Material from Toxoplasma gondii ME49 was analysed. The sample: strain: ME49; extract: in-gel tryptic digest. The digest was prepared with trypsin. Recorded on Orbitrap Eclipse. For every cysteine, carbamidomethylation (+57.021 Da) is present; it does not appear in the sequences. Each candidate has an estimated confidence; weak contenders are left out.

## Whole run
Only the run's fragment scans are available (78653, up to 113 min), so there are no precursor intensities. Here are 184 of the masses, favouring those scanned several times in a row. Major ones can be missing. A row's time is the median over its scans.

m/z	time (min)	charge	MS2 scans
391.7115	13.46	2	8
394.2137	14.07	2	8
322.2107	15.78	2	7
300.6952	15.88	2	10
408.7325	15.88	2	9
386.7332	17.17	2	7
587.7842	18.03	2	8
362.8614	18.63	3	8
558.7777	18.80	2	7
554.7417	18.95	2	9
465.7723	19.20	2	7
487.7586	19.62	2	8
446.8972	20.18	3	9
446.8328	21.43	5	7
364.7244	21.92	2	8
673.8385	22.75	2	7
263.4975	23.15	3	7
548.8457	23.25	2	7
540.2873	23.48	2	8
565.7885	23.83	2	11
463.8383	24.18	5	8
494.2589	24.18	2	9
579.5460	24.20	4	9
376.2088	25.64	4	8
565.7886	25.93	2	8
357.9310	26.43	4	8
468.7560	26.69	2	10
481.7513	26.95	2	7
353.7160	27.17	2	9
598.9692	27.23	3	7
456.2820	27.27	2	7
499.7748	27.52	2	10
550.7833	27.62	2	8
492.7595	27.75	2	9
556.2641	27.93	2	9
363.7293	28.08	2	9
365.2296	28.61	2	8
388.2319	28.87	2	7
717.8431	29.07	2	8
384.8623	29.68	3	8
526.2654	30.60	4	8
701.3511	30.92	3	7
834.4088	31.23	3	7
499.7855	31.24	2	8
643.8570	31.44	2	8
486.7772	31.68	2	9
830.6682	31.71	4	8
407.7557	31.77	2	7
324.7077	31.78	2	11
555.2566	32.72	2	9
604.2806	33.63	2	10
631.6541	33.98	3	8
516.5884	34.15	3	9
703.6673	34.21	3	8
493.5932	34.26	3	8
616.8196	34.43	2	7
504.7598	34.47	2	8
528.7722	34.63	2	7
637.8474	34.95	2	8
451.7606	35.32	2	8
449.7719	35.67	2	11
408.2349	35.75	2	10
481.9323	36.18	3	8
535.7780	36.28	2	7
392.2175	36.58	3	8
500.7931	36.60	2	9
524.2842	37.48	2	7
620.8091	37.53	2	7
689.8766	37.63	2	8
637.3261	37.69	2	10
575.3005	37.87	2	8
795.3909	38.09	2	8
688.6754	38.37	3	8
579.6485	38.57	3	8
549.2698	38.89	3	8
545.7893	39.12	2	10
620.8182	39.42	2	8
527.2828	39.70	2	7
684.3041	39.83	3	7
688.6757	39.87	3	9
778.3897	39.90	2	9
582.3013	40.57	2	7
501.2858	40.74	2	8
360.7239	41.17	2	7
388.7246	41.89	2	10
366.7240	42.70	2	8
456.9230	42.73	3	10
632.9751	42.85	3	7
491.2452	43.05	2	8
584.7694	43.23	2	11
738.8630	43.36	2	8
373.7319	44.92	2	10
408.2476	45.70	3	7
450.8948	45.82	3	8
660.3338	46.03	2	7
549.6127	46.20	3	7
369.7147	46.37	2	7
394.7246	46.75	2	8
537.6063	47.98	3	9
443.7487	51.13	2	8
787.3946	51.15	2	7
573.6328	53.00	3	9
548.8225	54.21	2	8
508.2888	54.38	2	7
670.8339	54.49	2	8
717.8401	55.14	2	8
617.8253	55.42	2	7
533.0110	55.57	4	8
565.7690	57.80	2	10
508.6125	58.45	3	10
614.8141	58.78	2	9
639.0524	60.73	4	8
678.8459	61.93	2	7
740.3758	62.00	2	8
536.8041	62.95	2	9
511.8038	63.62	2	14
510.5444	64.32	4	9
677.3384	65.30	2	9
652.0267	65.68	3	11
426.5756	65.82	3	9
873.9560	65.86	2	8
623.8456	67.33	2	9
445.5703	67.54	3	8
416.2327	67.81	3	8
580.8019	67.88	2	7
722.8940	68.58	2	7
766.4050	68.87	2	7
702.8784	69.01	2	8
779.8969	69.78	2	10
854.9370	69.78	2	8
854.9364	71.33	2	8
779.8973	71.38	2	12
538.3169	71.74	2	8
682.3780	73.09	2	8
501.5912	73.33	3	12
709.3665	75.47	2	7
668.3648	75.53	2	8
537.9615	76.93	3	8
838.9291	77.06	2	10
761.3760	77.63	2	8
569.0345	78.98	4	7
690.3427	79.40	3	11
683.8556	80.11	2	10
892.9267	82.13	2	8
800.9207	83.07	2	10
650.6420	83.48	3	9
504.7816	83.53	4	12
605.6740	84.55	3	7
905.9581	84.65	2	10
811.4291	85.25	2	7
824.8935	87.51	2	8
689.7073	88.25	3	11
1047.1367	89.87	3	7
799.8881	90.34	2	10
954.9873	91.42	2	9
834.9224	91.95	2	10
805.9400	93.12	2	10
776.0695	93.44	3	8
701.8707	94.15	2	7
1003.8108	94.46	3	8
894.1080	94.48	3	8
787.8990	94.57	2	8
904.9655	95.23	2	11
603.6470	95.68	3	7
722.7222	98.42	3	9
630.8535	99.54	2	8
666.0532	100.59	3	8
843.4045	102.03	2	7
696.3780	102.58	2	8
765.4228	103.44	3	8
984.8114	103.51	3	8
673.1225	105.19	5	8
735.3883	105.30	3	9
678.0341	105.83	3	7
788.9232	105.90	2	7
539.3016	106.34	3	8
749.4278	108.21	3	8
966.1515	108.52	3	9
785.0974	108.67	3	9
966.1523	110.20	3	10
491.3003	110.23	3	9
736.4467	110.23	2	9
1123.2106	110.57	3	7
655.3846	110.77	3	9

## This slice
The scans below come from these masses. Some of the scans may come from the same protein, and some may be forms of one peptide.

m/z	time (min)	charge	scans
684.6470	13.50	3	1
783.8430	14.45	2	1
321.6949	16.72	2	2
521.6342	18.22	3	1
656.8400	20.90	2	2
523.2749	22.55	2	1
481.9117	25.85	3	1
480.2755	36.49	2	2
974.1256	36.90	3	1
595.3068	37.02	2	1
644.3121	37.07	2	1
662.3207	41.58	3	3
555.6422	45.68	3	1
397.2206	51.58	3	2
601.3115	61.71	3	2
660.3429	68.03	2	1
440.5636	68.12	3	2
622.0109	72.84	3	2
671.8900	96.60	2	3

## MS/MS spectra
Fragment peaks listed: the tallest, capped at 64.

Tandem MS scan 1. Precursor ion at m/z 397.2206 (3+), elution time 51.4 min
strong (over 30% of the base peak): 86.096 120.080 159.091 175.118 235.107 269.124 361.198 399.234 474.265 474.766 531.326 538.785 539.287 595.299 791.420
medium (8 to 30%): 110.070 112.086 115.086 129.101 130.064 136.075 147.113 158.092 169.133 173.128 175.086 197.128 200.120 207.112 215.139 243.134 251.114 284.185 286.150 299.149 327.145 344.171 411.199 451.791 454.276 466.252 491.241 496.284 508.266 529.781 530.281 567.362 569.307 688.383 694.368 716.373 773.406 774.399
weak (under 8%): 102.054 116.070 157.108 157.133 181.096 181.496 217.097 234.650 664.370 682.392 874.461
What each peak is: y1 +R at 175.118, y2 +W at 361.198, y3 +F at 508.266, y4 +S at 595.299, y5 +V at 694.368, y6 +P at 791.420, y7++ +R at 474.265, y8++ +E at 538.785, b2 +LE at 243.134, b3 +R at 399.234, b3++ at 200.120, b4 +P at 496.284, b6 +VS at 682.392, y1-H2O at 157.108, y1-NH3 at 158.092, y2-NH3 at 344.171, y3-NH3 at 491.241, y6-H2O at 773.406, y6-NH3 at 774.399, y8-H2O++ at 529.781, a2 at 215.139, int. PV-CO at 169.133, int. PV at 197.128, int. SF-CO at 207.112, int. SF-H2O at 217.097, int. SF at 235.107, int. ER at 286.150, L/I immonium at 86.096, E immonium at 102.054, R-NH3 immonium at 112.086, F immonium at 120.080, W immonium at 159.091
Interpretation: LERPVSFWR, probability 0.99

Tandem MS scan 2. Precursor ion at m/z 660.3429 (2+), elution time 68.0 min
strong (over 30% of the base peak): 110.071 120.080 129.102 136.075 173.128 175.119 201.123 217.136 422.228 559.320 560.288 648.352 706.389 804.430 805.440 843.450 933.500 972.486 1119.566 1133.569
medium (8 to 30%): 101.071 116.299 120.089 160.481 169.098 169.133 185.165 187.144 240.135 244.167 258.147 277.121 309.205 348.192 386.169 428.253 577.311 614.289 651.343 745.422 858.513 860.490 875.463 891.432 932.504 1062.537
What each peak is: y1 +R at 175.119, y5 at 559.320, y6 +F at 706.389, y7 +H at 843.450, y7++ at 422.228, y8 +E at 972.486, y9 +F at 1119.566, y9++ at 560.288, b2 +SL at 201.123, b3 +F at 348.192, b5 +EH at 614.289, a2 at 173.128, parent-H2O++ at 651.343, H immonium at 110.071, F immonium at 120.080
Interpretation: SLFEHFGEVVR, probability 0.99

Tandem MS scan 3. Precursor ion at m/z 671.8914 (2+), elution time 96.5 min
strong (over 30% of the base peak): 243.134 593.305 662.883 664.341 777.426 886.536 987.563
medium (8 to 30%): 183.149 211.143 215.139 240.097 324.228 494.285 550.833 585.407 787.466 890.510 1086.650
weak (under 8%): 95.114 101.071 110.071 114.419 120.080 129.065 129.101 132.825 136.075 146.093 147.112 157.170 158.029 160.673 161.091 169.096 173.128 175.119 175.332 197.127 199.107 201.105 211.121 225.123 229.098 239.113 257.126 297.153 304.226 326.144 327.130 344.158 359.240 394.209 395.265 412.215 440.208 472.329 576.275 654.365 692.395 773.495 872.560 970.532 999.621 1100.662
What each peak is: y1 +R at 175.119, y3 +AL at 359.240, y4 +L at 472.329, y5 +L at 585.407, y7 +SD at 787.466, y8 +V at 886.536, y9 +I at 999.621, y10 +S at 1086.650, b2 +QQ at 257.126, b3 +S at 344.158, b2-H2O at 239.113, b2-NH3 at 240.097, b3-H2O at 326.144, b3-NH3 at 327.130, b4-NH3 at 440.208, a1 at 101.071, parent-H2O++ at 662.883
Interpretation: QQSIVSDLLALR, probability 0.98
Another precursor seems to contribute: ELLPLLAPSFSR, charge 2, m/z 671.89; its peaks: b2 at 243.134, y5 at 593.305, y6 at 664.341, y7 at 777.426, y8 at 890.510, y9 at 987.563

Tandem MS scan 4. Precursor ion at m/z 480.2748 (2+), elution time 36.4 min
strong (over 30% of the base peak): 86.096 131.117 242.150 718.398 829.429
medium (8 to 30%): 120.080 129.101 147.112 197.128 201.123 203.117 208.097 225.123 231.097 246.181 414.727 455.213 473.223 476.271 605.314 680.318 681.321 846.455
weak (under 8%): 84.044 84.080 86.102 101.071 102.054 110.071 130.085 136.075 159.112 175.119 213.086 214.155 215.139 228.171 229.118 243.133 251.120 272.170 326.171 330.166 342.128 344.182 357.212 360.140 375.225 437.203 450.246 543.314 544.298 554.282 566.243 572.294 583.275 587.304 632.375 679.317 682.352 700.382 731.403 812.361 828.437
What each peak is: y1 +K at 147.112, y2 +V at 246.181, y3 +E at 375.225, y4 +T at 476.271, y5 +E at 605.314, y6 +L at 718.398, y7 +Q at 846.455, b2 +LQ at 242.150, y1-H2O at 129.101, y1-NH3 at 130.085, y2-H2O at 228.171, y3-H2O at 357.212, y5-H2O at 587.304, y6-H2O at 700.382, y7-NH3 at 829.429, y7-H2O++ at 414.727, b2-NH3 at 225.123, a2 at 214.155, int. EV-CO at 201.123, int. ET-H2O at 213.086, int. LE-CO at 215.139, int. EV at 229.118, int. ET at 231.097, int. LE at 243.133, int. LET-H2O at 326.171, int. TEV at 330.166, int. ETE-H2O at 342.128, int. LET at 344.182, int. ETE at 360.140, int. LETE at 473.223, E-H2O immonium at 84.044, K-NH3 immonium at 84.080, L/I immonium at 86.096, Q immonium at 101.071, E immonium at 102.054
Interpretation: LQLETEVK, probability 0.99

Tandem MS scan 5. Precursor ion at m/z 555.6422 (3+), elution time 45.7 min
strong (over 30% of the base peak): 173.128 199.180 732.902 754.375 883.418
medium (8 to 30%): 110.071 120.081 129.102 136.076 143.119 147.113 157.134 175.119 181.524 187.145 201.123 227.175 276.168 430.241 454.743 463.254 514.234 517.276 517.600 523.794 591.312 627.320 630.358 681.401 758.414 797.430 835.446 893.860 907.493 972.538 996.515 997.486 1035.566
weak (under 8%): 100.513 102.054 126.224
What each peak is: y1 +R at 175.119, y2 +T at 276.168, y4 +PG at 430.241, y5 +S at 517.276, y6 +L at 630.358, y7 +Q at 758.414, y14++ at 732.902, b2 +SL at 201.123, b7 at 681.401, b9 +PE at 907.493, b10 +Q at 1035.566, a2 at 173.128, E immonium at 102.054
Interpretation: SLGGRPLPEQLSPGTR, probability 0.99

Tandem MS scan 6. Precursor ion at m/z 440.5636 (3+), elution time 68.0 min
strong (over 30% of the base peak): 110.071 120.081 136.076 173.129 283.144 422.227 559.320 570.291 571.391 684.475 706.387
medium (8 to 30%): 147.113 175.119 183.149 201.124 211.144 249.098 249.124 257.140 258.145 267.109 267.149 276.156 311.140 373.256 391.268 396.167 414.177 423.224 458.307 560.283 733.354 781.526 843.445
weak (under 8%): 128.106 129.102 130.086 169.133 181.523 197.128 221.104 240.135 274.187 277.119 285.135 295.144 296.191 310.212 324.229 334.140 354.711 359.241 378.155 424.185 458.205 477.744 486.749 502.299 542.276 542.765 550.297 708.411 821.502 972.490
Same neutral mass as scan 2, in a different charge state and at about the same time. Recurring here: that scan's b2, y1, y5, y6, y7, y7++, y8 and y9++.
What each peak is: y1 +R at 175.119, y2 +V at 274.187, y3 +V at 373.256, y4 +E at 502.299, y5 +G at 559.320, y6 +F at 706.387, y7 +H at 843.445, y7++ at 422.227, y8 +E at 972.490, y8++ at 486.749, y9++ +F at 560.283, b2 +SL at 201.124, y8-H2O++ at 477.744, a2 at 173.129, int. EH-H2O at 249.098, int. FE-CO at 249.124, int. HF-CO at 257.140, int. EH at 267.109, int. FE at 277.119, int. HF at 285.135, int. FGE at 334.140, int. FEH-H2O at 396.167, int. FEH at 414.177, H immonium at 110.071, F immonium at 120.081
Interpretation: SLFEHFGEVVR, probability 0.99
Another precursor seems to contribute: VPLLVIAR, charge 2, m/z 440.80; its peaks: b2 at 197.128, b3 at 310.212, y3 at 359.241, y4 at 458.307, y5 at 571.391, y6 at 684.475, y7 at 781.526

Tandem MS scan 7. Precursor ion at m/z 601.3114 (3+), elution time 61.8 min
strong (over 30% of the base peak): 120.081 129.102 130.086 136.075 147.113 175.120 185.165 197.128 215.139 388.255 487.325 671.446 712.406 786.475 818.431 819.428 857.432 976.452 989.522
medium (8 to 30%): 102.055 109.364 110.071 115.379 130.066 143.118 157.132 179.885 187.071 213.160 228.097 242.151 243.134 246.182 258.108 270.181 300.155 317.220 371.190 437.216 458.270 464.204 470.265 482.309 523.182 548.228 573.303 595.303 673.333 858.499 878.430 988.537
What each peak is: y1 +K at 147.113, y2 +V at 246.182, y3 +A at 317.220, y4 +A at 388.255, y5 +V at 487.325, y7 +AL at 671.446, y8 +D at 786.475, b2 +EI at 243.134, y1-H2O at 129.102, y1-NH3 at 130.086, b9-H2O++ at 464.204, a1 at 102.055, a2 at 215.139, parent-H2O+++ at 595.303, int. VAA at 242.151, int. ADA at 258.108, int. DAL at 300.155
Interpretation: EIKDEGDGTADALVAAVK, probability 0.90

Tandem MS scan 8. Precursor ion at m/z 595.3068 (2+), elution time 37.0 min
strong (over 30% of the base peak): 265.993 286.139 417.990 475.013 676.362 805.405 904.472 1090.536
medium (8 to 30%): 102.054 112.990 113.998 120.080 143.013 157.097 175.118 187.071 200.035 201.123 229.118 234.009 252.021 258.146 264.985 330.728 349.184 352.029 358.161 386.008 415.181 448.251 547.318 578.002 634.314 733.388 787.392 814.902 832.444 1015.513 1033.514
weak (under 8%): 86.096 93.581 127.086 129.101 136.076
What each peak is: y1 +R at 175.118, y3 +SS at 349.184, y4 +V at 448.251, y5 +V at 547.318, y6 +E at 676.362, y7 +E at 805.405, y8 +V at 904.472, y9 +E at 1033.514, y10 +G at 1090.536, b2 +VG at 157.097, b3 +E at 286.139, y7-H2O at 787.392, a2 at 129.101, a3 at 258.146, int. GE at 187.071, int. EV-CO at 201.123, int. EV at 229.118, int. EVE at 358.161, int. GEVE at 415.181, E immonium at 102.054
Interpretation: VGEVEEVVSSR, probability 0.99

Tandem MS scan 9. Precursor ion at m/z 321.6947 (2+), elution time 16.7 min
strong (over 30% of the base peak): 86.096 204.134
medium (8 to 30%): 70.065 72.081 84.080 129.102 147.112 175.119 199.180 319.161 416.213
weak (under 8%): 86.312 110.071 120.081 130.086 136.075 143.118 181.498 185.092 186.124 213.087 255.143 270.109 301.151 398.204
What each peak is: none
Interpretation: unidentified

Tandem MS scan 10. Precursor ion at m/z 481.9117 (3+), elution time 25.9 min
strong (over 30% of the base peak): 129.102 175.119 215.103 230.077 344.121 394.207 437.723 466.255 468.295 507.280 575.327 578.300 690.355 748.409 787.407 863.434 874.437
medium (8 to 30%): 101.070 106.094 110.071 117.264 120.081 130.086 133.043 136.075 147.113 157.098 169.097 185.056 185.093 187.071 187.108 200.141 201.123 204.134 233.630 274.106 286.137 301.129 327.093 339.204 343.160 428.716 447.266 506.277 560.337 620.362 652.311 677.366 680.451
What each peak is: y1 +R at 175.119, y4 +SGK at 447.266, y6 +GA at 575.327, y7 +D at 690.355, y8 +P at 787.407, y8++ at 394.207, y9 +S at 874.437, y9++ at 437.723, b2 +DN at 230.077, b3 +N at 344.121, y9-H2O++ at 428.716, b3-NH3 at 327.093
Interpretation: DNNLLSPDGASGKR, probability 0.99

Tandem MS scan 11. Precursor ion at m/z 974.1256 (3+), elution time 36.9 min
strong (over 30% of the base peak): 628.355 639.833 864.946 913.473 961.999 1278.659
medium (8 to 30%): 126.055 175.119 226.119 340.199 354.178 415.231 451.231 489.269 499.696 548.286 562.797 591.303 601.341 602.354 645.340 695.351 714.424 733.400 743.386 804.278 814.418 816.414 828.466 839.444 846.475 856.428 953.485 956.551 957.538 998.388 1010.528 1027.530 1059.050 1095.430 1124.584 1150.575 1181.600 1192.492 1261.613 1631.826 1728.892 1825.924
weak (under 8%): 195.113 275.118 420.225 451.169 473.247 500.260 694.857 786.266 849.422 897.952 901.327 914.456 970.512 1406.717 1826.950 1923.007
What each peak is: y5 at 415.231, y7 +GR at 628.355, y8 +D at 743.386, y9 +A at 814.418, y11 +GV at 970.512, y12 +G at 1027.530, y13 +P at 1124.584, y13++ at 562.797, y14 +G at 1181.600, y14++ at 591.303, y15 +P at 1278.659, y15++ at 639.833, y16 +Q at 1406.717, y18 +PQ at 1631.826, y18++ at 816.414, y19 +P at 1728.892, y19++ at 864.946, y20 +P at 1825.924, y21 +P at 1923.007, y21++ at 961.999, y22++ +P at 1010.528, y23++ +P at 1059.050, b8 at 804.278, b9 +P at 901.327, b10 +P at 998.388, b11 +P at 1095.430, b12 +P at 1192.492, y11-NH3 at 953.485, y16-H2O++ at 694.857, y16-NH3++ at 695.351, y19-NH3++ at 856.428, b8-H2O at 786.266, int. PP at 195.113, int. PQ at 226.119, int. PQQ at 354.178, int. PPPQ at 420.225, int. PPQQ at 451.231, int. PPPQQ at 548.286, int. PPPPQQ at 645.340
Interpretation: GGQSGPCCPPPPPPQQPGPGGVADGRPGGGK, probability 0.99

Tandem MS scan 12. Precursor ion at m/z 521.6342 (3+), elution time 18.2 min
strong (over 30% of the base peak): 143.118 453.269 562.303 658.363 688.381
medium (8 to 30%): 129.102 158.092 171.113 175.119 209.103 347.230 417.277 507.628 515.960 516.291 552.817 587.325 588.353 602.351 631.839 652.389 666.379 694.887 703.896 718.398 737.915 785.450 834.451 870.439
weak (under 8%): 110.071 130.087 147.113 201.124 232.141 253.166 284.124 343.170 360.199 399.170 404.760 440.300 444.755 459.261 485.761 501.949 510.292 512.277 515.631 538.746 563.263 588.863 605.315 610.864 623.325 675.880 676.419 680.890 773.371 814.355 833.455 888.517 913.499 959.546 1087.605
What each peak is: y1 +R at 175.119, y2 +G at 232.141, y3 +Q at 360.199, y5 +GV at 516.291, y6 +A at 587.325, y7 +A at 658.363, y9 +PD at 870.439, y11++ +PR at 562.303, b2 +AV at 171.113, b4 +LR at 440.300, b6++ +PR at 347.230, b8++ +PD at 453.269, b11++ +AAG at 552.817, b12++ +V at 602.351, b13++ +Q at 666.379, b14++ +G at 694.887, y1-NH3 at 158.092, y3-NH3 at 343.170, y12-NH3++ at 631.839, y13-NH3++ at 688.381, y14-NH3++ at 737.915, b6-NH3 at 676.419, b8-NH3++ at 444.755, b9-NH3 at 959.546, b11-NH3 at 1087.605, a2 at 143.118, parent-H2O+++ at 515.631, parent-NH3+++ at 515.960, int. PDA at 284.124
Interpretation: AVLRPRPDAAGVQGR, probability 0.99

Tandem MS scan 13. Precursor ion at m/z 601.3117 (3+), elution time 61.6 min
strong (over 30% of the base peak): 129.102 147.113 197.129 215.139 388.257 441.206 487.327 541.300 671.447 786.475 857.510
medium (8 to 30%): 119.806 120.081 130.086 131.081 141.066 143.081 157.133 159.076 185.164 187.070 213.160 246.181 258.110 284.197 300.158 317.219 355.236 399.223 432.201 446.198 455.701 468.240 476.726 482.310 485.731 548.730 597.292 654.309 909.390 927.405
The same precursor as scan 7 and at about the same time. The peaks in common include scan 7's y1, y2, y3, y4, y5, y7 and y8.
What each peak is: y1 +K at 147.113, y2 +V at 246.181, y3 +A at 317.219, y4 +A at 388.257, y5 +V at 487.327, y7 +AL at 671.447, y8 +D at 786.475, y9 +A at 857.510, y1-H2O at 129.102, y1-NH3 at 130.086, b5-H2O at 597.292, b6-H2O at 654.309, b9-H2O at 927.405, a2 at 215.139, int. GT-CO at 131.081, int. GT-H2O at 141.066, int. AA at 143.081, int. GT at 159.076, int. LV-CO at 185.164, int. EG at 187.070, int. LV at 213.160, int. ADA at 258.110, int. ALV at 284.197, int. DAL at 300.158, int. ALVA at 355.236, int. DALV at 399.223
Interpretation: EIKDEGDGTADALVAAVK, probability 0.90

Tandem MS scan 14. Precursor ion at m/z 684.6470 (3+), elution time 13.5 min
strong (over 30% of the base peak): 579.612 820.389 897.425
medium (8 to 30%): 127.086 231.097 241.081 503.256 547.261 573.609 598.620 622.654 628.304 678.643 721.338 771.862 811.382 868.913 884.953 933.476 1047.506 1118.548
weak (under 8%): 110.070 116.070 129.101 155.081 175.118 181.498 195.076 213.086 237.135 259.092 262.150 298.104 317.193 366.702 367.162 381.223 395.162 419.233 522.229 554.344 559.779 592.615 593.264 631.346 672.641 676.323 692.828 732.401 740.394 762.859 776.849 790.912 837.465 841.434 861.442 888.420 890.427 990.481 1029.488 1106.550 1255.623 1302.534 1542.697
What each peak is: y1 +R at 175.118, y3 +AA at 317.193, y5 +GE at 503.256, y6 +K at 631.346, y7 +T at 732.401, y7++ at 366.702, y8 +E at 861.442, y9 +E at 990.481, y10 +G at 1047.506, y11 +A at 1118.548, y11++ at 559.779, y12++ +H at 628.304, y13++ +E at 692.828, y14++ +G at 721.338, y15 +T at 1542.697, y15++ at 771.862, y16++ +P at 820.389, y17++ +P at 868.913, y17+++ at 579.612, y18++ +G at 897.425, y18+++ at 598.620, b2 +EE at 259.092, y10-H2O at 1029.488, y15-H2O++ at 762.859, y16-H2O++ at 811.382, y18-H2O++ at 888.420, b2-H2O at 241.081, b3-H2O at 298.104, b4-H2O at 395.162, b6-H2O at 593.264, b13-H2O at 1302.534, a2 at 231.097, parent-H2O+++ at 678.643, int. GP-CO at 127.086, int. GP at 155.081, int. PTGEH at 522.229, H immonium at 110.070
Interpretation: EEGPPTGEHAGEETKGEAAR, probability 0.99

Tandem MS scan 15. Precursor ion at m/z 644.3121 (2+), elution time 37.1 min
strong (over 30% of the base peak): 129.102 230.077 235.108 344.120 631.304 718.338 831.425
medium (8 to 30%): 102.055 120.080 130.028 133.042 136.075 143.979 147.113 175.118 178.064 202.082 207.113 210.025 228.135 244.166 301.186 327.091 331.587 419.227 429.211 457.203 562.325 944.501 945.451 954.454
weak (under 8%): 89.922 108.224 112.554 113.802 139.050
Relative to scan 10, the neutral mass is about 156.10 Da lighter. The peaks in common include that scan's b2 and b3. Moved by the same mass: that scan's y6 to 419.227 (y5 here), y8 to 631.304 (y7 here), y9 to 718.338 (y8 here).
What each peak is: y1 +K at 147.113, y5 at 419.227, y7 +PD at 631.304, y8 +S at 718.338, y9 +L at 831.425, y10 +L at 944.501, b2 +DN at 230.077, b3 +N at 344.120, b4 +L at 457.203, y1-H2O at 129.102, b3-NH3 at 327.091, a2 at 202.082, a4 at 429.211, int. NL at 228.135
Interpretation: DNNLLSPDGASGK, probability 0.99

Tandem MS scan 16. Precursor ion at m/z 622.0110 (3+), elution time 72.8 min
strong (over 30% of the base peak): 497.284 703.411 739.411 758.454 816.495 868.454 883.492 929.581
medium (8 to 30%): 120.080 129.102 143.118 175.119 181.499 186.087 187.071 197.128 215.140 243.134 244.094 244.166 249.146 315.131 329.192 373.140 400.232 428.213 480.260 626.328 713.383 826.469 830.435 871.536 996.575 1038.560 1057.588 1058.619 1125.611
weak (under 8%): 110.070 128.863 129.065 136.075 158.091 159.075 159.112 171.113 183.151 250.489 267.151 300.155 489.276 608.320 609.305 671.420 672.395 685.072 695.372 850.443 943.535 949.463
What each peak is: y1 +R at 175.119, y3 +GP at 329.192, y4 +A at 400.232, y5 +P at 497.284, y5++ at 249.146, y6 +E at 626.328, y7 +I at 739.411, y8 +E at 868.454, y10 +GI at 1038.560, b6 at 713.383, b7 +I at 826.469, b8 +G at 883.492, b9 +I at 996.575, b10 +E at 1125.611, y1-NH3 at 158.091, y5-NH3 at 480.260, y6-H2O at 608.320, y6-NH3 at 609.305, y8-H2O at 850.443, b6-H2O at 695.372, int. AG at 129.065, int. IG-CO at 143.118, int. IG at 171.113, int. LE-CO at 215.140, int. LE at 243.134, int. NE at 244.094, int. EIG at 300.155
Interpretation: KLEVNEIGIEIEPAGPR, probability 0.99
Another precursor seems to contribute: NAELITLSNLR, charge 2, m/z 622.35; its peaks: b2 at 186.087, b3 at 315.131, b4 at 428.213, y4 at 489.276, y6 at 703.411, y7 at 816.495, y8 at 929.581, y9 at 1058.619

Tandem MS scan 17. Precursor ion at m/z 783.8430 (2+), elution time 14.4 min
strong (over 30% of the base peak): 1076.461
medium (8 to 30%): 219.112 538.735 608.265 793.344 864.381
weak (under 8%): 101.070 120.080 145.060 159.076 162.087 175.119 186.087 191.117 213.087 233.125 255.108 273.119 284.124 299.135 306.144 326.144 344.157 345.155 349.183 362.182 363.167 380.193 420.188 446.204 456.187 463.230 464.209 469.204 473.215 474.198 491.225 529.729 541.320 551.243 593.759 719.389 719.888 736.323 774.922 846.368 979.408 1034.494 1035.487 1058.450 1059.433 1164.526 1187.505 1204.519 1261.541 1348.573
What each peak is: y1 +R at 175.119, y3 +SS at 349.183, y4 +D at 464.209, y5 +S at 551.243, y6 +G at 608.265, y7 +Q at 736.323, y8 +G at 793.344, y9 +A at 864.381, y10 +D at 979.408, y11 +P at 1076.461, y11++ at 538.735, y12 +Q at 1204.519, y13 +G at 1261.541, y14 +S at 1348.573, b2 +FA at 219.112, b3 +S at 306.144, b4 +G at 363.167, b5 +Q at 491.225, y4-H2O at 446.204, y9-H2O at 846.368, y11-H2O at 1058.450, y11-NH3 at 1059.433, y11-H2O++ at 529.729, y12-H2O++ at 593.759, b4-H2O at 345.155, b5-H2O at 473.215, b5-NH3 at 474.198, a2 at 191.117, a5 at 463.230, int. SG at 145.060, int. AS at 159.076, int. GQ at 186.087, int. PD at 213.087, int. SGQ-H2O at 255.108, int. SGQ at 273.119, int. PDA at 284.124, int. ASGQ at 344.157, int. PDAGQ at 469.204, Q immonium at 101.070, F immonium at 120.080
Interpretation: FASGQPDAGQGSDSSR, probability 0.99

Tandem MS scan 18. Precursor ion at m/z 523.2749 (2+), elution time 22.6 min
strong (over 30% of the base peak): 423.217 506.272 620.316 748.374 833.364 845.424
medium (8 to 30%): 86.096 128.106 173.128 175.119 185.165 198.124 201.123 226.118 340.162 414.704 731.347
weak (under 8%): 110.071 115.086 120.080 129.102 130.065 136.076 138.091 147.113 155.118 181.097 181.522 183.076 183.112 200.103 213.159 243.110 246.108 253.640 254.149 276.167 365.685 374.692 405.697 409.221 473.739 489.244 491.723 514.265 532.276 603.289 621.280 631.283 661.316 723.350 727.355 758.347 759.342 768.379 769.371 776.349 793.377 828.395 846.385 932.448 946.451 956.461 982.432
What each peak is: y1 +R at 175.119, y3 +SF at 409.221, y4 +P at 506.272, y4++ at 253.640, y5 +N at 620.316, y6 +Q at 748.374, y6++ at 374.692, y7 +P at 845.424, y7++ at 423.217, y8++ +T at 473.739, b2 +VT at 201.123, y4-NH3 at 489.244, y5-NH3 at 603.289, y6-NH3 at 731.347, y6-H2O++ at 365.685, y7-NH3 at 828.395, y7-NH3++ at 414.704, b2-H2O at 183.112, a2 at 173.128, parent-H2O++ at 514.265, int. PQ-CO at 198.124, int. PQ at 226.118, int. QN at 243.110, int. PQN at 340.162, F immonium at 120.080
Interpretation: VTPQNPSFR, probability 0.99

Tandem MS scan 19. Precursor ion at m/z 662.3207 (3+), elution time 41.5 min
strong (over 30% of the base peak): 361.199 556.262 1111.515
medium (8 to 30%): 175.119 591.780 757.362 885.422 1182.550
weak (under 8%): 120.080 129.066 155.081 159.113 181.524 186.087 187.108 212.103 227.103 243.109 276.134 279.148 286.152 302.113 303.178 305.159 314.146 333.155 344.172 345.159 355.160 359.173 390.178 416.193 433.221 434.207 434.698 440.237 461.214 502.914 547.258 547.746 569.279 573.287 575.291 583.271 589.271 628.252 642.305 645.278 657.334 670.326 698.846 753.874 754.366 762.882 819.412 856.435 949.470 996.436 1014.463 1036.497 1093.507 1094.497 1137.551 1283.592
What each peak is: y1 +R at 175.119, y2 +Q at 303.178, y3 +H at 440.237, y4 +E at 569.279, y5 +T at 670.326, y6 +S at 757.362, y7 +Q at 885.422, y8 +E at 1014.463, y9 +P at 1111.515, y9++ at 556.262, y10 +A at 1182.550, y10++ at 591.780, y11 +T at 1283.592, y11++ at 642.305, y12++ +L at 698.846, y13++ +Q at 762.882, b2 +AG at 129.066, b5 +AGG at 314.146, b6 +F at 461.214, b7 +Q at 589.271, y2-NH3 at 286.152, y4-H2O++ at 276.134, y7-H2O++ at 434.207, y7-NH3++ at 434.698, y9-H2O at 1093.507, y9-NH3 at 1094.497, y9-H2O++ at 547.258, y9-NH3++ at 547.746, y10-NH3++ at 583.271, y13-H2O++ at 753.874, y13-NH3++ at 754.366, b10-H2O at 856.435, a6 at 433.221, int. GAG at 186.087, int. PE at 227.103, int. GAGG at 243.109, int. GFQ at 333.155, int. PEQ at 355.160, int. GGFQ at 390.178, F immonium at 120.080
Interpretation: AGAGGFQLTAPEQSTEHQR, probability 0.99

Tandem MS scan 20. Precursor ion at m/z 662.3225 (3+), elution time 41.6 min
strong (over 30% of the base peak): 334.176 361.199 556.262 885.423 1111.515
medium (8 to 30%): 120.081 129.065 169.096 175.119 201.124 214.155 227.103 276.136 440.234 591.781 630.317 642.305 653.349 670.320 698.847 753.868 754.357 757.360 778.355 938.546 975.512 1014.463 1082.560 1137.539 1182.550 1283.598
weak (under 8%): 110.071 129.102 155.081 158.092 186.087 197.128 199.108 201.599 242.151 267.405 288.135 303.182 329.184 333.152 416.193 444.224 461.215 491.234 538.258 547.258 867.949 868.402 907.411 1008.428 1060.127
Same precursor as scan 19 and at about the same time. Shared peaks include scan 19's y8, y9, y9++, y10, y10++, y11, y11++ and y12++.
What each peak is: y1 +R at 175.119, y2 +Q at 303.182, y3 +H at 440.234, y5 +TE at 670.320, y6 +S at 757.360, y7 +Q at 885.423, y8 +E at 1014.463, y9 +P at 1111.515, y9++ at 556.262, y10 +A at 1182.550, y10++ at 591.781, y11 +T at 1283.598, y11++ at 642.305, y12++ +L at 698.847, b2 +AG at 129.065, b6 at 461.215, y1-NH3 at 158.092, y4-H2O++ at 276.136, y7-NH3 at 868.402, y9-H2O++ at 547.258, y13-H2O++ at 753.868, y13-NH3++ at 754.357, int. AP at 169.096, int. GAG at 186.087, int. PE-CO at 199.108, int. QL-CO at 214.155, int. PE at 227.103, int. QL at 242.151, H immonium at 110.071, F immonium at 120.081
Interpretation: AGAGGFQLTAPEQSTEHQR, probability 0.99

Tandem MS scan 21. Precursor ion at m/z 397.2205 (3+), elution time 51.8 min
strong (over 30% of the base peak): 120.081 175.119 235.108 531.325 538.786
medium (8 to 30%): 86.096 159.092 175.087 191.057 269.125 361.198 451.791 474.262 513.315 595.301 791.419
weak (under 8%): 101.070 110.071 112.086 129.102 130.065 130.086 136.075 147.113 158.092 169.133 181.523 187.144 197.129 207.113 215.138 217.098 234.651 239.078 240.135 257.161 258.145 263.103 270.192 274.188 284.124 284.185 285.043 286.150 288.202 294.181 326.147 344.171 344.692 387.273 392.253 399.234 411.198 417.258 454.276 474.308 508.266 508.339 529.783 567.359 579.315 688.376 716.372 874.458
Same precursor as scan 1 and at about the same time. Recurring here: that scan's b3, y1, y2, y3, y4, y6, y7++ and y8++.
What each peak is: y1 +R at 175.119, y2 +W at 361.198, y3 +F at 508.266, y4 +S at 595.301, y6 +PV at 791.419, y7++ +R at 474.262, y8++ +E at 538.786, b3 +LER at 399.234, y1-NH3 at 158.092, y2-NH3 at 344.171, y8-H2O++ at 529.783, b4-NH3++ at 240.135, a2 at 215.138, L/I immonium at 86.096, R-NH3 immonium at 112.086, F immonium at 120.081, W immonium at 159.092
Interpretation: LERPVSFWR, probability 0.99

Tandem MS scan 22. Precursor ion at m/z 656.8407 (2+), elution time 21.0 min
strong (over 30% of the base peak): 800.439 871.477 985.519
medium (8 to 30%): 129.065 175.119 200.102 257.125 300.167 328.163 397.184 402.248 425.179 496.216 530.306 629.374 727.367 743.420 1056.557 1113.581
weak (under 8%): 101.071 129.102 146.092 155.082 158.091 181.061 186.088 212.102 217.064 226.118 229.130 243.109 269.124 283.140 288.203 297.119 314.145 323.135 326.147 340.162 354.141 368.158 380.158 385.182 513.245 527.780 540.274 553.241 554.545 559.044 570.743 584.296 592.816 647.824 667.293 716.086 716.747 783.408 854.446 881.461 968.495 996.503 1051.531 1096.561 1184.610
What each peak is: y1 +R at 175.119, y2 +L at 288.203, y3 +N at 402.248, y4 +Q at 530.306, y5 +V at 629.374, y6 +N at 743.420, y7 +G at 800.439, y8 +A at 871.477, y9 +N at 985.519, y10 +A at 1056.557, y11 +G at 1113.581, y12 +A at 1184.610, y12++ at 592.816, b2 +GA at 129.065, b3 +A at 200.102, b4 +G at 257.125, b5 +A at 328.163, b7 +NA at 513.245, y1-NH3 at 158.091, y7-NH3 at 783.408, y8-NH3 at 854.446, y9-NH3 at 968.495, y11-NH3 at 1096.561, y12-NH3++ at 584.296, b6-NH3 at 425.179, b7-NH3 at 496.216, b8-NH3 at 553.241, a2 at 101.071, a4 at 229.130, a5 at 300.167, int. AN at 186.088, int. QN at 243.109, int. AGAN at 314.145
Interpretation: GAAGANAGNVQNLR, probability 0.99

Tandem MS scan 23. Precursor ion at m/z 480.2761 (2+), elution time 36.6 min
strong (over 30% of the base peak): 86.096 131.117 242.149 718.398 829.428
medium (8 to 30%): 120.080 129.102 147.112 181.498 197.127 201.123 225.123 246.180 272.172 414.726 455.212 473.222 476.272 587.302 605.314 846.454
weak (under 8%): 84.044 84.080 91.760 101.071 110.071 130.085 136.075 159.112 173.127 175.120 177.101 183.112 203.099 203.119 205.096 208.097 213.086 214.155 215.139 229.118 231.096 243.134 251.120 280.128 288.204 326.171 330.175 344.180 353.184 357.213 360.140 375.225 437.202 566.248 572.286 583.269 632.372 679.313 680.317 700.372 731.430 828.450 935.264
Same precursor as scan 4 and at about the same time. Recurring here: scan 4's b2, y1, y2, y3, y4, y5, y6 and y7.
What each peak is: y1 +K at 147.112, y2 +V at 246.180, y3 +E at 375.225, y4 +T at 476.272, y5 +E at 605.314, y6 +L at 718.398, y7 +Q at 846.454, b2 +LQ at 242.149, y1-H2O at 129.102, y1-NH3 at 130.085, y3-H2O at 357.213, y5-H2O at 587.302, y7-H2O at 828.450, y7-NH3 at 829.428, y7-H2O++ at 414.726, b2-NH3 at 225.123, a2 at 214.155, int. EV-CO at 201.123, int. ET-H2O at 213.086, int. LE-CO at 215.139, int. EV at 229.118, int. ET at 231.096, int. LE at 243.134, int. LET-H2O at 326.171, int. LET at 344.180, int. ETE at 360.140, int. LETE at 473.222, E-H2O immonium at 84.044, K-NH3 immonium at 84.080, L/I immonium at 86.096, Q immonium at 101.071
Interpretation: LQLETEVK, probability 0.99

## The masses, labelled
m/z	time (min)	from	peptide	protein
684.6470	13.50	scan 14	EEGPPTGEHAGEETKGEAAR	RRM domain-containing protein (S8F8N1)
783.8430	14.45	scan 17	FASGQPDAGQGSDSSR	RRM domain-containing protein (S8F8N1)
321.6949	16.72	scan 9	unassigned	-
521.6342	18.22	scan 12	AVLRPRPDAAGVQGR	RRM domain-containing protein (S8F8N1)
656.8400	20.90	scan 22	GAAGANAGNVQNLR	RRM domain-containing protein (S8F8N1)
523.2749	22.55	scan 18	VTPQNPSFR	RRM domain-containing protein (S8F8N1)
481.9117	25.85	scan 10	DNNLLSPDGASGKR	RRM domain-containing protein (S8F8N1)
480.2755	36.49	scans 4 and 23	LQLETEVK	RRM domain-containing protein (S8F8N1)
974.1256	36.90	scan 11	GGQSGPCCPPPPPPQQPGPGGVADGRPGGGK	RRM domain-containing protein (S8F8N1)
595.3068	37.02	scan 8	VGEVEEVVSSR	RRM domain-containing protein (S8F8N1)
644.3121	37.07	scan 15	DNNLLSPDGASGK	RRM domain-containing protein (S8F8N1)
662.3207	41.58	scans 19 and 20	AGAGGFQLTAPEQSTEHQR	Apoptosis antagonizing transcription factor (S8EY10)
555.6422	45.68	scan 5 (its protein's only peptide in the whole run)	SLGGRPLPEQLSPGTR	Ubiquinol-cytochrome c chaperone, putative (S8GK18) (rests on one peptide)
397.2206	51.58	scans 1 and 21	LERPVSFWR	RRM domain-containing protein (S8F8N1)
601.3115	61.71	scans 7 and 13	EIKDEGDGTADALVAAVK	RRM domain-containing protein (S8F8N1)
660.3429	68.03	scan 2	SLFEHFGEVVR	RRM domain-containing protein (S8F8N1)
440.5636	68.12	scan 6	SLFEHFGEVVR	RRM domain-containing protein (S8F8N1)
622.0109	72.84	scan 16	KLEVNEIGIEIEPAGPR	RRM domain-containing protein (S8F8N1)
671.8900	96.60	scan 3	QQSIVSDLLALR	Apoptosis antagonizing transcription factor (S8EY10)

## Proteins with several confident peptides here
- Scans 1, 2, 4, 6, 7, 8, 10, 11, 12, 13, 14, 15, 16, 17, 18, 21, 22 and 23: 14 peptides of RRM domain-containing protein (TGME49_206670, S8F8N1). These scans cover residues 216-224, 249-275, 324-337, 342-355, 477-522, 544-563, 599-607, 897-914, 921-928, 958-974 and 1000-1010 of its 2071 residues.
- Scans 3, 19 and 20: 2 peptides of Apoptosis antagonizing transcription factor (TGME49_312618, S8EY10). These scans cover residues 116-134 and 143-154 of its 536 residues.